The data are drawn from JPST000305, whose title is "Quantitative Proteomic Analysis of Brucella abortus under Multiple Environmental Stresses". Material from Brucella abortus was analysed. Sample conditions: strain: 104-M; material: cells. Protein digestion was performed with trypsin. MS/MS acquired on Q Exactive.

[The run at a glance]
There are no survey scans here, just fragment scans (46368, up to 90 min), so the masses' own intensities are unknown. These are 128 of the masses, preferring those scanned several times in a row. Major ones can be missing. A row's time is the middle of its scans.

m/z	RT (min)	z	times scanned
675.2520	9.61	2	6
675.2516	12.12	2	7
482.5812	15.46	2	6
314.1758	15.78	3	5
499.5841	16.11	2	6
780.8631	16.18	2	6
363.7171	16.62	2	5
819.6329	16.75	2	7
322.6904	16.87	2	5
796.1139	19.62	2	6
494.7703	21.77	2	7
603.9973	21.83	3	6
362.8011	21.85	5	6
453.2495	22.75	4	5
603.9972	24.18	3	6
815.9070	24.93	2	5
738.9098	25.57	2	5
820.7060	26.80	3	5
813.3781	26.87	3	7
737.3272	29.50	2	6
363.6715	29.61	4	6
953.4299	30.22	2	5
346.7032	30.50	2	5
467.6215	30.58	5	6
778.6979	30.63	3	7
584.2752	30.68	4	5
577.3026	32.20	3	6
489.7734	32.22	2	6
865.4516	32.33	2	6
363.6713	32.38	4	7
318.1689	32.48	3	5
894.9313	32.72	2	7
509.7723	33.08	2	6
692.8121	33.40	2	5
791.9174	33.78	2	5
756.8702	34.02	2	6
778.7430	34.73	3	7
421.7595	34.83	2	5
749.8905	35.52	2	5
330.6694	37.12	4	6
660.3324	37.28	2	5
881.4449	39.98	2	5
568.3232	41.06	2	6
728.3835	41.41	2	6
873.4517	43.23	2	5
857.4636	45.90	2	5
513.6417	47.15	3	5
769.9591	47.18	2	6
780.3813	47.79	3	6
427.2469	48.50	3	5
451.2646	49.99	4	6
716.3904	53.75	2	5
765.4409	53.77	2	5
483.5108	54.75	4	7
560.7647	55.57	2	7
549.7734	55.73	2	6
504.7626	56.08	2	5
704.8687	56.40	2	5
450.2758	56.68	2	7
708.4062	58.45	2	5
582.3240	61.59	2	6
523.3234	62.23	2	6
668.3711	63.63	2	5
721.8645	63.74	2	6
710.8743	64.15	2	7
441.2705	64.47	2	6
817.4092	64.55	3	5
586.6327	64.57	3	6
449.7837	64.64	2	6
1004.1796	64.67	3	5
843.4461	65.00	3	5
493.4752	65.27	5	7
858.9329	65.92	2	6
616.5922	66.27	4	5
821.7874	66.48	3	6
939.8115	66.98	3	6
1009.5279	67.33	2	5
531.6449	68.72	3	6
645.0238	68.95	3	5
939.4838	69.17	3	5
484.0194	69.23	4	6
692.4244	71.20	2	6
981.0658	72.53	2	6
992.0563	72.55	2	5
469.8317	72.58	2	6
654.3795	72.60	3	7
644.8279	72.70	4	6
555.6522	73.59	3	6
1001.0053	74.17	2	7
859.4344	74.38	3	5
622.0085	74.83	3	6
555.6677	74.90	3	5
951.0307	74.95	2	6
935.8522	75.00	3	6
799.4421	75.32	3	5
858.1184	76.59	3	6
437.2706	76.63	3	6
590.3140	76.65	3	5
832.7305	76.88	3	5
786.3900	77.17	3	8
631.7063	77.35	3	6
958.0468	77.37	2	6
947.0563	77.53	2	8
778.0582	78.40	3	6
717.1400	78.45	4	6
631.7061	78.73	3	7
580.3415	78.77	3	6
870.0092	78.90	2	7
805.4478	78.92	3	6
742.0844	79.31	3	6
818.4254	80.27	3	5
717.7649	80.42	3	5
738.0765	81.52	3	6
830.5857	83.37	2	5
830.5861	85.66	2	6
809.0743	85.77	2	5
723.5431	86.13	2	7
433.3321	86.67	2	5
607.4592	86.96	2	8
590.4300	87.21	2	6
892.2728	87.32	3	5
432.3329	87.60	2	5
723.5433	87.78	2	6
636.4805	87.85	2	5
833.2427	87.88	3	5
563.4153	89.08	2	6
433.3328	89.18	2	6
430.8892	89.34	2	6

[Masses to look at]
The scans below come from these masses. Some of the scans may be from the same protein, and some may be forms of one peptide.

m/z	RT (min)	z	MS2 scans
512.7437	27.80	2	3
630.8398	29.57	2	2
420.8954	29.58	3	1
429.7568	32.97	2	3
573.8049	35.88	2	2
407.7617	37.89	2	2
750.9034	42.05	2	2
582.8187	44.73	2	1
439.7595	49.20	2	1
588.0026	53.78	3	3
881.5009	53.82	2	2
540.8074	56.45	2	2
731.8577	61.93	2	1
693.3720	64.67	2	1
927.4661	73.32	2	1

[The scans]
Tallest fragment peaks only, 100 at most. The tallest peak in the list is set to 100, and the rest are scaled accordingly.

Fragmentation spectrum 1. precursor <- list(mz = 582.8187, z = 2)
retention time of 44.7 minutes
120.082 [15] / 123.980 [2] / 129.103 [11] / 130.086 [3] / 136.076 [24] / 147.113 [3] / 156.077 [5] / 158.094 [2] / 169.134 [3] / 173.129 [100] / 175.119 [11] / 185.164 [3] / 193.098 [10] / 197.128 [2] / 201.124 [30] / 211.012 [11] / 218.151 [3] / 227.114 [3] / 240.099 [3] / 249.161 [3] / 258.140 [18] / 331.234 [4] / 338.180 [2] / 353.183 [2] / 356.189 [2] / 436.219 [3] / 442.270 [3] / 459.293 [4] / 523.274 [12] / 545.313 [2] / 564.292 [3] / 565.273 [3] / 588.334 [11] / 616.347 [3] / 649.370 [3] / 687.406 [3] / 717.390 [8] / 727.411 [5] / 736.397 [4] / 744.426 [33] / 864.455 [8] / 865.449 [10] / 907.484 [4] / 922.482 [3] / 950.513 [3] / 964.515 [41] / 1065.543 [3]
Assignments: y(1) +K at 147.113 | y(2) +A at 218.151 | y(3) +L at 331.234 | y(4) +Q at 459.293 | y(5) +E at 588.334 | y(6) +V at 687.406 | y(7) +G at 744.426 | y(8) +Y at 907.484 | y(9) +G at 964.515 | b(2) +SL at 201.124 | b(3) +G at 258.140 | y(1)-H2O at 129.103 | y(1)-NH3 at 130.086 | y(4)-NH3 at 442.270 | y(7)-NH3 at 727.411 | a(2) at 173.129 | immonium Y at 136.076
Best hit: SLGYGVEQLAK
Estimated confidence: high, 99%
Other contenders: none found
Source protein: P-type Zn(2+) transporter (cadA-1, Q57AN9)

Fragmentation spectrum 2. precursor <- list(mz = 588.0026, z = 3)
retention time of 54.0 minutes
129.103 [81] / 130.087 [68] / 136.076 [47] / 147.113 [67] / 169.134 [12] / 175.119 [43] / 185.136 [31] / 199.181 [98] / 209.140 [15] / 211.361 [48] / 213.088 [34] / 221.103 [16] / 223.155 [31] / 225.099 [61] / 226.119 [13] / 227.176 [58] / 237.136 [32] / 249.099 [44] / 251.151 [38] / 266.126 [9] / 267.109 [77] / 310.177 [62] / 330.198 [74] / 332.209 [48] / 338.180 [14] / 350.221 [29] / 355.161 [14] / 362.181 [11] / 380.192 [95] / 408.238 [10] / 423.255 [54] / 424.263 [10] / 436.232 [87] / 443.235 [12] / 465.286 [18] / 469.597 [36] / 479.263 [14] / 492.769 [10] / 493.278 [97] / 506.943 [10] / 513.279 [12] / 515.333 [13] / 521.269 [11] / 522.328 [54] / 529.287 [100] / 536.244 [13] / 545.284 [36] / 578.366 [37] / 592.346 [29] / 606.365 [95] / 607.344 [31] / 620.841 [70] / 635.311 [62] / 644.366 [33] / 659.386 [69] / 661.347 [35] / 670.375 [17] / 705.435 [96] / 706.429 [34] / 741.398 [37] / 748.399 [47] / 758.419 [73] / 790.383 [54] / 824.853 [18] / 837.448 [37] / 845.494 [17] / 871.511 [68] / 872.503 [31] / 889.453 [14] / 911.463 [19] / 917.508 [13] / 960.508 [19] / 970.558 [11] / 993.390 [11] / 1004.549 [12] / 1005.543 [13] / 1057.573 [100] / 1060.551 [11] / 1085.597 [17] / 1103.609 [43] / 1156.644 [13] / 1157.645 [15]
Assignments: y(1) +K at 147.113 | y(2) +Y at 310.177 | y(3) +L at 423.255 | y(4) +V at 522.328 | y(5) +H at 659.386 | y(5)++ at 330.198 | y(7) +SV at 845.494 | y(8) +D at 960.508 | y(9) +P at 1057.573 | y(9)++ at 529.287 | y(10) +V at 1156.644 | y(12)+++ +HI at 469.597 | b(2) +LL at 227.176 | b(4) +EH at 493.278 | b(5) +I at 606.365 | b(6) +V at 705.435 | b(8) +PD at 917.508 | b(9) +S at 1004.549 | b(10) +V at 1103.609 | b(11)++ +H at 620.841 | b(12)++ +V at 670.375 | y(1)-H2O at 129.103 | y(1)-NH3 at 130.087 | b(10)-H2O at 1085.597 | a(2) at 199.181 | a(4) at 465.286 | a(5) at 578.366 | int(VH-CO) at 209.140 | int(PD) at 213.088 | int(HI-CO) at 223.155 | int(VH) at 237.136 | int(EH-H2O) at 249.099 | int(HI) at 251.151 | int(EH) at 267.109 | int(HIV) at 350.221 | int(LEH-H2O) at 362.181 | int(LEH) at 380.192 | int(EHIV) at 479.263 | int(HVLY) at 513.279 | int(PDSVH) at 536.244 | immonium Y at 136.076 | y(10) 13C at 1157.645
Best hit: LLEHIVPDSVHVLYK
Estimated confidence: high, 99%
Other contenders: none found
Source protein: ABC transporter, ATP-binding protein (BruAb1_0941, Q57DH9)

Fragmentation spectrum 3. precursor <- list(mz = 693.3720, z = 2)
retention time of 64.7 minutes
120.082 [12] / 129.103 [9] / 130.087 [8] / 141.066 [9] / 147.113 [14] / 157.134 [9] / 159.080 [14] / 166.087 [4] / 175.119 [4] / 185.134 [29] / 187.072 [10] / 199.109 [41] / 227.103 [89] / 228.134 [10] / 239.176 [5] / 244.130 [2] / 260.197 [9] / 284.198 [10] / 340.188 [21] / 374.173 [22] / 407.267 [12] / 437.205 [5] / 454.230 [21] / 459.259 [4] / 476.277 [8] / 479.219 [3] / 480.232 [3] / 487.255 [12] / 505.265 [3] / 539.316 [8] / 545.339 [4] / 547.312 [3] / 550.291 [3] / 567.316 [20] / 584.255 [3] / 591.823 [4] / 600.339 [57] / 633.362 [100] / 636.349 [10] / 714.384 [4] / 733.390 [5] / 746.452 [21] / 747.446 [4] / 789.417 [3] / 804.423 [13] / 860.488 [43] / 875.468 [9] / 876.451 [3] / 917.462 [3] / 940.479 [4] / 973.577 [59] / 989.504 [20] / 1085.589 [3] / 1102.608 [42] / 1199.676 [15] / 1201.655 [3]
Assignments: y(1) +K at 147.113 | y(2) +I at 260.197 | y(3) +F at 407.267 | y(5) +PE at 633.362 | y(6) +I at 746.452 | y(7) +N at 860.488 | y(8) +L at 973.577 | y(9) +E at 1102.608 | y(10) +P at 1199.676 | y(10)++ at 600.339 | b(2) +GE at 187.072 | y(1)-H2O at 129.103 | y(1)-NH3 at 130.087 | y(9)-NH3 at 1085.589 | y(10)-NH3++ at 591.823 | int(EP-CO) at 199.109 | int(EP) at 227.103 | int(LN) at 228.134 | int(PEL) at 340.188 | int(PEF) at 374.173 | int(PELN) at 454.230 | int(IPEF) at 487.255 | int(PELNI) at 567.316 | immonium F at 120.082
Best hit: GEPELNIPEFIK
Estimated confidence: high, 99%
Other contenders: none found
Source protein: ABC transporter, ATP-binding protein (BruAb1_0941, Q57DH9)

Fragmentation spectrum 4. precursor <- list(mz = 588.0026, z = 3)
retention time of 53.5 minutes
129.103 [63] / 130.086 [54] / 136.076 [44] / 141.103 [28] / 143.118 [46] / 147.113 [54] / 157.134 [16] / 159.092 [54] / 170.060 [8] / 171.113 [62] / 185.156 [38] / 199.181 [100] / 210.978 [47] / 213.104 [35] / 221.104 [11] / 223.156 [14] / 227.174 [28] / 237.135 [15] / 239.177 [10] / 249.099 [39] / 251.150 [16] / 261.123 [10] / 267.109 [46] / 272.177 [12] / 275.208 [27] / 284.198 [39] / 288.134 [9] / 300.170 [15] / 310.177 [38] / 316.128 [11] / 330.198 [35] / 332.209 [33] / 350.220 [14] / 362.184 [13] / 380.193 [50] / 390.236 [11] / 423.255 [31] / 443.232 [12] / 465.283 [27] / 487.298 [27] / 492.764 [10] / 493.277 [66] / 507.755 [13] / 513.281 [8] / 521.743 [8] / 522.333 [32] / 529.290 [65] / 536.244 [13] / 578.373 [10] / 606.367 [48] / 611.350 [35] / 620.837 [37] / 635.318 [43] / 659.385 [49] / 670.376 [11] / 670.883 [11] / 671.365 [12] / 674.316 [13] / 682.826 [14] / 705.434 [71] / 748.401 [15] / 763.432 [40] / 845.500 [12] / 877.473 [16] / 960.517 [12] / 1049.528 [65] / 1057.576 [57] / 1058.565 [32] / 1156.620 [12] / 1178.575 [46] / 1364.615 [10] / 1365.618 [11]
The same precursor as scan 2 and at about the same time. Shared peaks include that scan's y(4), y(5), y(5)++, y(7), y(8), y(9), y(9)++ and y(10).
Assignments: y(1) +K at 147.113 | y(2) +Y at 310.177 | y(3) +L at 423.255 | y(4) +V at 522.333 | y(5) +H at 659.385 | y(5)++ at 330.198 | y(7) +SV at 845.500 | y(8) +D at 960.517 | y(9) +P at 1057.576 | y(9)++ at 529.290 | y(10) +V at 1156.620 | b(2) +LL at 227.174 | b(4) +EH at 493.277 | b(5) +I at 606.367 | b(6) +V at 705.434 | b(11)++ at 620.837 | b(12)++ +V at 670.376 | y(1)-H2O at 129.103 | y(1)-NH3 at 130.086 | a(2) at 199.181 | a(4) at 465.283 | int(HI-CO) at 223.156 | int(VH) at 237.135 | int(EH-H2O) at 249.099 | int(HI) at 251.150 | int(EH) at 267.109 | int(HIV) at 350.220 | int(LEH-H2O) at 362.184 | int(LEH) at 380.193 | int(HVLY) at 513.281 | int(PDSVH) at 536.244 | int(PDSVHV) at 635.318 | immonium Y at 136.076 | b(12)++ 13C at 670.883
Best hit: LLEHIVPDSVHVLYK
Estimated confidence: high, 99%
Other contenders: none found
Source protein: ABC transporter, ATP-binding protein (BruAb1_0941, Q57DH9)

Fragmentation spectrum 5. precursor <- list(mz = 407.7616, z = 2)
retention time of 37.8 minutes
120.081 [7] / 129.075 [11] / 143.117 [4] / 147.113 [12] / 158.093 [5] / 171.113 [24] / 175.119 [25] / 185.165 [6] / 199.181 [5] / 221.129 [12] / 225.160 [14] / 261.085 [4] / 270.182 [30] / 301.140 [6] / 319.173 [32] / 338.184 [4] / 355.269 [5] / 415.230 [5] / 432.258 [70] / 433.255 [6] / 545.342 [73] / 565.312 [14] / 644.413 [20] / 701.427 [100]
Assignments: none made
Best hit: no peptide assigned

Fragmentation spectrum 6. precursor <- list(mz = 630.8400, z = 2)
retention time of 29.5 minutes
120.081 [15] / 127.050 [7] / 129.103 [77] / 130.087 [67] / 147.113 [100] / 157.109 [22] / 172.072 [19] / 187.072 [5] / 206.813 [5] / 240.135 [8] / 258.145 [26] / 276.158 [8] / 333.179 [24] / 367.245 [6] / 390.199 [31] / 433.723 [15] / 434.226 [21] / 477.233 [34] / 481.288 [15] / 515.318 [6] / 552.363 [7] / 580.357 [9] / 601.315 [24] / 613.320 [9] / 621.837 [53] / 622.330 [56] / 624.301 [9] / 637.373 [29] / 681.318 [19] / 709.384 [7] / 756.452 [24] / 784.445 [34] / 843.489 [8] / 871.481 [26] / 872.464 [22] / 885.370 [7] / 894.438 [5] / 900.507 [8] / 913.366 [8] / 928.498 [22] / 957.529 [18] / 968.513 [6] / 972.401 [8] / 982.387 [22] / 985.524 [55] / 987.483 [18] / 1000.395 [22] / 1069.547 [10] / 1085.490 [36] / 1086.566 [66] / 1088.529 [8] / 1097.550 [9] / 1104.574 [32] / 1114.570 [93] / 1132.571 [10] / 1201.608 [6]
Assignments: y(1) +K at 147.113 | y(2) +E at 276.158 | y(3) +G at 333.179 | y(4) +G at 390.199 | y(5) +S at 477.233 | y(6) +F at 624.301 | y(7) +G at 681.318 | y(9) +NV at 894.438 | y(11) +PL at 1104.574 | b(3) +RPL at 367.245 | b(4) +N at 481.288 | b(5) +V at 580.357 | b(6) +G at 637.373 | b(7) +F at 784.445 | b(8) +S at 871.481 | b(9) +G at 928.498 | b(10) +G at 985.524 | b(11) +E at 1114.570 | y(1)-H2O at 129.103 | y(1)-NH3 at 130.087 | y(2)-H2O at 258.145 | y(11)-H2O at 1086.566 | b(10)-NH3 at 968.513 | b(11)-NH3 at 1097.550 | a(5) at 552.363 | a(7) at 756.452 | a(8) at 843.489 | a(9) at 900.507 | a(10) at 957.529 | prec-H2O++ at 621.837 | prec-NH3++ at 622.330 | int(GE) at 187.072 | immonium F at 120.081
Best hit: RPLNVGFSGGEK
Estimated confidence: high, 99%
Other contenders: none found
Source protein: ABC transporter, ATP-binding protein (BruAb1_0941, Q57DH9)

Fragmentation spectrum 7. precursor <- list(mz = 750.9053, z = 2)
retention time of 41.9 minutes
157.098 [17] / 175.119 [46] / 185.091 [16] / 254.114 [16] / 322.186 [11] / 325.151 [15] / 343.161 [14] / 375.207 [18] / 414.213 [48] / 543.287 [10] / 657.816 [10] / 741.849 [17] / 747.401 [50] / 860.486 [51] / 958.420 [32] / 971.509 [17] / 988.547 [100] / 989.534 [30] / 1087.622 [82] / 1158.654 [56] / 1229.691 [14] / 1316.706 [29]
Assignments: y(1) +R at 175.119 | y(6) at 747.401 | y(7) +L at 860.486 | y(8) +Q at 988.547 | y(9) +V at 1087.622 | y(10) +A at 1158.654 | y(11) +A at 1229.691 | y(12) +S at 1316.706 | b(2) +SP at 185.091 | b(4) +SA at 343.161 | y(8)-NH3 at 971.509 | b(3)-H2O at 254.114 | b(4)-H2O at 325.151 | a(2) at 157.098
Best hit: SPSAAVQLSEDLKR
Estimated confidence: high, 99%
Other contenders: none found
Source protein: Plasmid stabilization system protein, RelE/ParE family (BruAb1_0430, Q57EV8)

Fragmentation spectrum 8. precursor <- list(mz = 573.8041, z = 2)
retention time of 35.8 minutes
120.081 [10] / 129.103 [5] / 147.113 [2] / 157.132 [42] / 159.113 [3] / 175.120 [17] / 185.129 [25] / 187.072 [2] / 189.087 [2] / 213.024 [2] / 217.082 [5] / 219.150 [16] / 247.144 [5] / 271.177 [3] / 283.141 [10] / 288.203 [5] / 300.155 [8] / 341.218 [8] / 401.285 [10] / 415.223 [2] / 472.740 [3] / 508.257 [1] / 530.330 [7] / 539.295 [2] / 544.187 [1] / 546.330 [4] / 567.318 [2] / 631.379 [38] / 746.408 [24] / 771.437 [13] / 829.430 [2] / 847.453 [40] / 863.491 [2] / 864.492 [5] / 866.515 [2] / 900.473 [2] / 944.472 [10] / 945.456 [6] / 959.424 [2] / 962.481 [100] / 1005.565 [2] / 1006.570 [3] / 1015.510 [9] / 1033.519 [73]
Assignments: y(1) +R at 175.120 | y(2) +I at 288.203 | y(3) +I at 401.285 | y(4) +E at 530.330 | y(5) +T at 631.379 | y(6) +D at 746.408 | y(7) +T at 847.453 | y(8) +D at 962.481 | y(9) +A at 1033.519 | b(2) +IA at 185.129 | b(3) +D at 300.155 | y(2)-NH3 at 271.177 | y(7)-H2O++ at 415.223 | y(8)-H2O at 944.472 | y(8)-NH3 at 945.456 | y(8)-H2O++ at 472.740 | y(9)-H2O at 1015.510 | y(9)-H2O++ at 508.257 | a(2) at 157.132 | int(AD) at 187.072 | int(DT-CO) at 189.087 | int(DT) at 217.082
Best hit: IADTDTEIIR
Estimated confidence: high, 99%
Other contenders: none found
Source protein: ABC transporter, ATP-binding protein (BruAb1_0941, Q57DH9)

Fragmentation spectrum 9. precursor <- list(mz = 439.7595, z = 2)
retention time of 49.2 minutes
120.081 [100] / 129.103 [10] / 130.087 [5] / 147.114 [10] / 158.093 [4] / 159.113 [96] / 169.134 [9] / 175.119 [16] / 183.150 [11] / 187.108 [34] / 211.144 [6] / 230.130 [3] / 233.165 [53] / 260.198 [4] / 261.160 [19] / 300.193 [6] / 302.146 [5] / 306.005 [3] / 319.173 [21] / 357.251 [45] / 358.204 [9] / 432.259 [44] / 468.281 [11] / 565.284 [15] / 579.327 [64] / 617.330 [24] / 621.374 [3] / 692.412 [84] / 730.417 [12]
Assignments: y(1) +R at 175.119 | y(3) +GS at 319.173 | y(4) +L at 432.259 | y(5) +F at 579.327 | y(6) +L at 692.412 | b(2) +SV at 187.108 | b(3) +L at 300.193 | y(1)-NH3 at 158.093 | y(3)-NH3 at 302.146 | a(2) at 159.113 | int(LF-CO) at 233.165 | int(LF) at 261.160 | immonium F at 120.081
Best hit: SVLFLGSR
Estimated confidence: high, 99%
Other contenders: none found
Source protein: P-type Zn(2+) transporter (cadA-1, Q57AN9)

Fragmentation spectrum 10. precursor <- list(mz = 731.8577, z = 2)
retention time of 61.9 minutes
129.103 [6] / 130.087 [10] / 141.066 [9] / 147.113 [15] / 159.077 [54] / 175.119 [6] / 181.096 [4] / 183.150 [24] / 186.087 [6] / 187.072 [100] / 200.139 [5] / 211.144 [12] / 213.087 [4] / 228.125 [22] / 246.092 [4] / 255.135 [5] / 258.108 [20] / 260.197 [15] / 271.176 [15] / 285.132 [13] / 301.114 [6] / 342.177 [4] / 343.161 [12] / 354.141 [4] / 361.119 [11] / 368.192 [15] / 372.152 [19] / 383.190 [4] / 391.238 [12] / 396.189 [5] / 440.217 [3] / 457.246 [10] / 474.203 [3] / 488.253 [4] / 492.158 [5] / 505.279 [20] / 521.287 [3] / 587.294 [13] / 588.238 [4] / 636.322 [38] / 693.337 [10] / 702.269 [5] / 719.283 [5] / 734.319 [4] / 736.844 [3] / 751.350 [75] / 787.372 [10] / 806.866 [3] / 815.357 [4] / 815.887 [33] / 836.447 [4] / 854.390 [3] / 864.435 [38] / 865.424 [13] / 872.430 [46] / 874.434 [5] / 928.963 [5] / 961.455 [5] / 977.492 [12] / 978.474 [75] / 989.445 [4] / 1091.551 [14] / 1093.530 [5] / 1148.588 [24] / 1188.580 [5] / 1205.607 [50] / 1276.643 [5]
Assignments: y(1) +K at 147.113 | y(2) +L at 260.197 | y(3) +M at 391.238 | y(4) +N at 505.279 | y(5) +M at 636.322 | y(6) +D at 751.350 | y(7) +I at 864.435 | y(8) +N at 978.474 | y(9) +L at 1091.551 | y(10) +G at 1148.588 | y(11) +G at 1205.607 | y(12) +A at 1276.643 | b(2) +DA at 187.072 | b(3) +A at 258.108 | b(5) +GG at 372.152 | y(1)-H2O at 129.103 | y(1)-NH3 at 130.087 | y(4)-NH3 at 488.253 | y(6)-NH3 at 734.319 | y(8)-NH3 at 961.455 | y(11)-NH3 at 1188.580 | b(5)-H2O at 354.141 | a(2) at 159.077 | int(AGG) at 186.087 | int(MN) at 246.092 | int(GGLN) at 342.177 | int(NID) at 343.161 | int(DMN) at 361.119 | int(NIDM) at 474.203 | int(DMNM) at 492.158
Best hit: DAAGGLNIDMNMLK
Estimated confidence: high, 99%
Other contenders: none found
Source protein: ABC transporter, ATP-binding protein (BruAb1_0941, Q57DH9)

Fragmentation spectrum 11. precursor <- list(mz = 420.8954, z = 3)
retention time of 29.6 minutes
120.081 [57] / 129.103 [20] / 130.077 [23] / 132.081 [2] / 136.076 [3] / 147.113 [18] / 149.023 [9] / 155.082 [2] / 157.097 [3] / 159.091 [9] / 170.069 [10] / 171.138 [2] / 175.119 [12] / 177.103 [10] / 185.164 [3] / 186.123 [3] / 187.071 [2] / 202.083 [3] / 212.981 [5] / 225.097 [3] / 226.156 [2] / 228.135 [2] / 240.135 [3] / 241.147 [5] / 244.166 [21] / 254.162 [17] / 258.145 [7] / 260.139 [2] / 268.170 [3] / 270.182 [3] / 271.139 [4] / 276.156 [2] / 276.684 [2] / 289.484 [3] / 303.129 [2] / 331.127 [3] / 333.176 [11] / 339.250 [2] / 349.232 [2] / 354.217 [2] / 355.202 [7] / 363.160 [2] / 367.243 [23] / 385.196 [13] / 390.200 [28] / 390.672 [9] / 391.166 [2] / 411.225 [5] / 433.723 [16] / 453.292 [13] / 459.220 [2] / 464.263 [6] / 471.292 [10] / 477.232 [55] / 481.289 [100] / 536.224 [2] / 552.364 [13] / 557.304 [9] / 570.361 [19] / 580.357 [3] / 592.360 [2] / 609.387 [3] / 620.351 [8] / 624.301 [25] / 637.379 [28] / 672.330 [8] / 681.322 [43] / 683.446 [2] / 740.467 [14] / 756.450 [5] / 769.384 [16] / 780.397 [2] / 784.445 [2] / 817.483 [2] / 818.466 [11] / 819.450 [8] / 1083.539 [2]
The same neutral mass as scan 6, in a different charge state and at about the same time. Recurring here: scan 6's b(7), y(1), y(2), y(3), y(4), y(5), y(6) and y(7).
Assignments: y(1) +K at 147.113 | y(2) +E at 276.156 | y(3) +G at 333.176 | y(4) +G at 390.200 | y(5) +S at 477.232 | y(6) +F at 624.301 | y(7) +G at 681.322 | y(8) +V at 780.397 | b(2) +RP at 254.162 | b(3) +L at 367.243 | b(4) +N at 481.289 | b(4)++ at 241.147 | b(5) +V at 580.357 | b(6) +G at 637.379 | b(7) +F at 784.445 | y(1)-H2O at 129.103 | y(2)-H2O at 258.145 | y(5)-H2O at 459.220 | b(3)-H2O at 349.232 | b(3)-H2O++ at 175.119 | b(4)-NH3 at 464.263 | b(6)-NH3 at 620.351 | a(3) at 339.250 | a(4) at 453.292 | a(5) at 552.364 | a(6) at 609.387 | a(7) at 756.450 | int(VG) at 157.097 | int(GE) at 187.071 | int(SGG) at 202.083 | int(LN) at 228.135 | int(NVG) at 271.139 | int(SGGE) at 331.127 | immonium F at 120.081
Best hit: RPLNVGFSGGEK
Estimated confidence: high, 99%
Other contenders: none found
Source protein: ABC transporter, ATP-binding protein (BruAb1_0941, Q57DH9)

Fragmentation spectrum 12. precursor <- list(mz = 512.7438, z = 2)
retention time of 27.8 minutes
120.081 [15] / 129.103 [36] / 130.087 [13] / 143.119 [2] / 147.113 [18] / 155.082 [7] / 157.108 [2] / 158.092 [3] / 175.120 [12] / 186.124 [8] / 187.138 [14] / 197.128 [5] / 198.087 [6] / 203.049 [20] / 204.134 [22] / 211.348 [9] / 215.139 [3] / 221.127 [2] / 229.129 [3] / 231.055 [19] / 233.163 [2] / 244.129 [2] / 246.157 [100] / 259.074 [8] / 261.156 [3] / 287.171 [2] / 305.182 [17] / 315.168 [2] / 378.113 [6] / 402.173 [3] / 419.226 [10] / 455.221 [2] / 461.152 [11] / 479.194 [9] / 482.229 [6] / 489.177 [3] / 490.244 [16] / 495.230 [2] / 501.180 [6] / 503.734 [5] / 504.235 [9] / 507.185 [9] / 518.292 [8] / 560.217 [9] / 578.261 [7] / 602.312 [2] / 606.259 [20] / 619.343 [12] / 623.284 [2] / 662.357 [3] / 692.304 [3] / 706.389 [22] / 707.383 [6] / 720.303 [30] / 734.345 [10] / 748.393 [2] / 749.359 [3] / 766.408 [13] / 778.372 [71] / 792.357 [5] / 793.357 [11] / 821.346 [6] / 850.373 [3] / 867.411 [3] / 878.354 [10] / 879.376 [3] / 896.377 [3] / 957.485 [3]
Assignments: none made
Best hit: no reliable match

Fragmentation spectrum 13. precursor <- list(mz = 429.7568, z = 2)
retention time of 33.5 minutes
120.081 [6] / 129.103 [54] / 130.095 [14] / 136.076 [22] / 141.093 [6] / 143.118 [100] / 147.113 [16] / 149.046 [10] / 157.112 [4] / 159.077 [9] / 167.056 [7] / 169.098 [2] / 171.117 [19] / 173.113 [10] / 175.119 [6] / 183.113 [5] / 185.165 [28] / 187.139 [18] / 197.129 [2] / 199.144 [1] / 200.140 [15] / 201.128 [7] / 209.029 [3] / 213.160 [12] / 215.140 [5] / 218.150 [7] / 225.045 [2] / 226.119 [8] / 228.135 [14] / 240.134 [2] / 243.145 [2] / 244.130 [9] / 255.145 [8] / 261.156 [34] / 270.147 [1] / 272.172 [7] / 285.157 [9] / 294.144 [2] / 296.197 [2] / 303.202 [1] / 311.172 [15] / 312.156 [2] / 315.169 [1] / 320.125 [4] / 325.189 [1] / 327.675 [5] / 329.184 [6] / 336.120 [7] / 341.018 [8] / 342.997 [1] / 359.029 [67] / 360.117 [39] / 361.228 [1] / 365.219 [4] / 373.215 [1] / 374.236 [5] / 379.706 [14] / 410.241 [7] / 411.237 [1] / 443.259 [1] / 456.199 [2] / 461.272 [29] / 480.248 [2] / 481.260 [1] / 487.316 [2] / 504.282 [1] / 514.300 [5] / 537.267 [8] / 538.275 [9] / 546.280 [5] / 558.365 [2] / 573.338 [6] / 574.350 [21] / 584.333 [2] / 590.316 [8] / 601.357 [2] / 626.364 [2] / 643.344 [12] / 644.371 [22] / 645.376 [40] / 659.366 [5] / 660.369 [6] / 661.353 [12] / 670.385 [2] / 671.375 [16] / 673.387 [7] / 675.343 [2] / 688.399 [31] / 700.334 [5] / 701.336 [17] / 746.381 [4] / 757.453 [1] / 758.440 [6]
Assignments: y(1) +K at 147.113 | y(2) +N at 261.156 | y(4) +TV at 461.272 | y(6) +NL at 688.399 | b(3) +GLN at 285.157 | y(1)-H2O at 129.103 | y(2)-H2O at 243.145 | y(2)-NH3 at 244.130 | y(4)-H2O at 443.259 | y(6)-H2O at 670.385 | y(6)-NH3 at 671.375 | a(2) at 143.118 | int(NLT-H2O) at 311.172 | int(TVN) at 315.169 | int(NLT) at 329.184
Best hit: GLNLTVNK
Estimated confidence: fairly high, 85%
Other contenders: none found
Source protein: ABC transporter, ATP-binding protein (BruAb1_0941, Q57DH9)

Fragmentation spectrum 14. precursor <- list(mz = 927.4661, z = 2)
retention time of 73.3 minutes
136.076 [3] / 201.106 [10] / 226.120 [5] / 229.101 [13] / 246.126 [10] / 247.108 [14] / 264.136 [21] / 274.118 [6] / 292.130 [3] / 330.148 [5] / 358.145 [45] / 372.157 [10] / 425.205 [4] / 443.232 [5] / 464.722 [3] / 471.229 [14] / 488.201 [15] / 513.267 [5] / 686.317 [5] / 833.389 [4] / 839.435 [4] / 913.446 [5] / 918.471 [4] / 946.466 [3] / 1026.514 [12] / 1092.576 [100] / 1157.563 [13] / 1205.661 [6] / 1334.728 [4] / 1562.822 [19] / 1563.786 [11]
Assignments: y(7) at 839.435 | y(10) +PGV at 1092.576 | y(11) +I at 1205.661 | y(12) +E at 1334.728 | y(14) +PM at 1562.822 | b(2) +QY at 292.130 | b(2)-H2O at 274.118 | b(3)-NH3 at 372.157 | a(2) at 264.136 | prec-H2O++ at 918.471 | int(PM-CO) at 201.106 | int(PM) at 229.101 | int(PME) at 358.145 | int(PMEI) at 471.229 | immonium Y at 136.076
Best hit: QYPMEIPGVATMEFLK
Estimated confidence: fairly high, 90%
Other contenders: none found
Source protein: ABC transporter, ATP-binding protein (BruAb1_0941, Q57DH9)

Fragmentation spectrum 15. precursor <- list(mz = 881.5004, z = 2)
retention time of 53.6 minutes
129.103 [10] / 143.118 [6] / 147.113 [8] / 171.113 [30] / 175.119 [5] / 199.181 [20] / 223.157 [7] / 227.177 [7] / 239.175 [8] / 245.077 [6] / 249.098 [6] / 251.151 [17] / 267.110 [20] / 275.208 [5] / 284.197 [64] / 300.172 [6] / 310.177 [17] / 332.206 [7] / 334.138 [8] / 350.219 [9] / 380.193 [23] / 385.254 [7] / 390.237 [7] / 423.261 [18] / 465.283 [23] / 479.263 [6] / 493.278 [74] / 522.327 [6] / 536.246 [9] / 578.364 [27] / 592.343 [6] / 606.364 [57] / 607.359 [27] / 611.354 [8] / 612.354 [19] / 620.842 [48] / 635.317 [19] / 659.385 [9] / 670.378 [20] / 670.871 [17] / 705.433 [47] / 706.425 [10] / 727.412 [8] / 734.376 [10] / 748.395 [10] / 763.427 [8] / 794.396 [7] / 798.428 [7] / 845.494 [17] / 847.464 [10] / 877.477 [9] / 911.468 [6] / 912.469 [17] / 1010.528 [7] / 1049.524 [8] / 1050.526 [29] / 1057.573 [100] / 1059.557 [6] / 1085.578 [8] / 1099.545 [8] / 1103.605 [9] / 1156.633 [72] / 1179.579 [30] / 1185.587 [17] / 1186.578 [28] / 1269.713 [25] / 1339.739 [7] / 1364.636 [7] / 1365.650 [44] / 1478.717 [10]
Same neutral mass as scan 2, at another charge and at about the same time. Recurring here: that scan's y(1), y(2), y(3), y(4), y(5), y(7), y(9) and y(10).
Assignments: y(1) +K at 147.113 | y(2) +Y at 310.177 | y(3) +L at 423.261 | y(4) +V at 522.327 | y(5) +H at 659.385 | y(7) +SV at 845.494 | y(9) +PD at 1057.573 | y(10) +V at 1156.633 | y(11) +I at 1269.713 | b(2) +LL at 227.177 | b(4) +EH at 493.278 | b(5) +I at 606.364 | b(6) +V at 705.433 | b(10) at 1103.605 | b(11)++ +H at 620.842 | b(12) +V at 1339.739 | b(12)++ at 670.378 | y(1)-H2O at 129.103 | a(2) at 199.181 | a(4) at 465.283 | a(5) at 578.364 | int(HI-CO) at 223.157 | int(EH-H2O) at 249.098 | int(HI) at 251.151 | int(EH) at 267.110 | int(HIV) at 350.219 | int(LEH) at 380.193 | int(EHIV) at 479.263 | int(PDSVH) at 536.246 | int(PDSVHV) at 635.317
Best hit: LLEHIVPDSVHVLYK
Estimated confidence: high, 99%
Other contenders: none found
Source protein: ABC transporter, ATP-binding protein (BruAb1_0941, Q57DH9)

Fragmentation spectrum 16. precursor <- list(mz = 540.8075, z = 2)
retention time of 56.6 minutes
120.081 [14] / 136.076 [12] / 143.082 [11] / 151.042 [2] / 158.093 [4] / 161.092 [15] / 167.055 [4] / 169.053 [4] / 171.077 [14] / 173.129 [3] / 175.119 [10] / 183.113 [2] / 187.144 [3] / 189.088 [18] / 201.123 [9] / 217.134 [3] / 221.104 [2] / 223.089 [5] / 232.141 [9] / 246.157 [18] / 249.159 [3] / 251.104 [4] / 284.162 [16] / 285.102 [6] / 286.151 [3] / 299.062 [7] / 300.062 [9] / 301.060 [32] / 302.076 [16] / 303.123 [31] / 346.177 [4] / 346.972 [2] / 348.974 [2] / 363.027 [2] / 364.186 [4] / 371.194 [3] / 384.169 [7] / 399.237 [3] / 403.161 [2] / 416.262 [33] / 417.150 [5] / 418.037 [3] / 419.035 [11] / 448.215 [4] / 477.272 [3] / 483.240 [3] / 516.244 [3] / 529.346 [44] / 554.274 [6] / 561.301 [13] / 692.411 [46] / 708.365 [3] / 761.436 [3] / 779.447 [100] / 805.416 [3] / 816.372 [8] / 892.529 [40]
Assignments: y(1) +R at 175.119 | y(2) +G at 232.141 | y(4) +LA at 416.262 | y(5) +I at 529.346 | y(6) +Y at 692.411 | y(7) +S at 779.447 | y(8) +L at 892.529 | b(2) +ST at 189.088 | y(1)-NH3 at 158.093 | y(3)-NH3 at 286.151 | y(4)-NH3 at 399.237 | y(7)-H2O at 761.436 | b(2)-H2O at 171.077 | b(3)-H2O at 284.162 | b(4)-H2O at 371.194 | a(2) at 161.092 | int(LS-CO) at 173.129 | int(LS-H2O) at 183.113 | int(LS) at 201.123 | int(SY) at 251.104 | int(LSY-H2O) at 346.177 | int(LSY) at 364.186 | int(LSYI) at 477.272 | immonium Y at 136.076
Best hit: STLSYILAGR
Estimated confidence: high, 99%
Other contenders: none found
Source protein: ABC transporter, ATP-binding protein (BruAb1_0941, Q57DH9)
Probable second peptide in the scan: M[+15.9949]HVVAFDPFLSDAR/3 at m/z 540.93, with y(2) at 246.157 | b(2) at 285.102 | b(3) at 384.169 | y(4) at 448.215 | b(4) at 483.240 | b(5) at 554.274 | y(5) at 561.301 | y(6) at 708.365 | b(7) at 816.372

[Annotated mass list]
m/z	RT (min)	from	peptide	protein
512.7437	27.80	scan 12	no label	-
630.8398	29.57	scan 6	RPLNVGFSGGEK	ABC transporter, ATP-binding protein (Q57DH9)
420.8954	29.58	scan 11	RPLNVGFSGGEK	ABC transporter, ATP-binding protein (Q57DH9)
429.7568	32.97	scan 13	GLNLTVNK	ABC transporter, ATP-binding protein (Q57DH9)
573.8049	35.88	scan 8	IADTDTEIIR	ABC transporter, ATP-binding protein (Q57DH9)
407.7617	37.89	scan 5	no label	-
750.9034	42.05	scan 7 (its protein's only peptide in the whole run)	SPSAAVQLSEDLKR	Plasmid stabilization system protein, RelE/ParE family (Q57EV8) (rests on one peptide)
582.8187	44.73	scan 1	SLGYGVEQLAK	cadA-1
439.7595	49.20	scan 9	SVLFLGSR	cadA-1
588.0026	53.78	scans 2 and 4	LLEHIVPDSVHVLYK	ABC transporter, ATP-binding protein (Q57DH9)
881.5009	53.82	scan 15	LLEHIVPDSVHVLYK	ABC transporter, ATP-binding protein (Q57DH9)
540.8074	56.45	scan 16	STLSYILAGR	ABC transporter, ATP-binding protein (Q57DH9)
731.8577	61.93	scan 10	DAAGGLNIDMNMLK	ABC transporter, ATP-binding protein (Q57DH9)
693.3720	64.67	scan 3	GEPELNIPEFIK	ABC transporter, ATP-binding protein (Q57DH9)
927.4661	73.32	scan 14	QYPMEIPGVATMEFLK	ABC transporter, ATP-binding protein (Q57DH9)

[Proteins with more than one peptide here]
- Scans 1 and 9: 2 peptides of P-type Zn(2+) transporter (cadA-1, Q57AN9). These scans cover residues 61-71 and 577-584 of its 804 residues.
- Scans 2, 3, 4, 6, 8, 10, 11, 13, 14, 15 and 16: 8 peptides of ABC transporter, ATP-binding protein (BruAb1_0941, Q57DH9). These scans cover residues 11-28, 43-52, 87-102, 113-124, 128-153 and 209-223 of its 251 residues.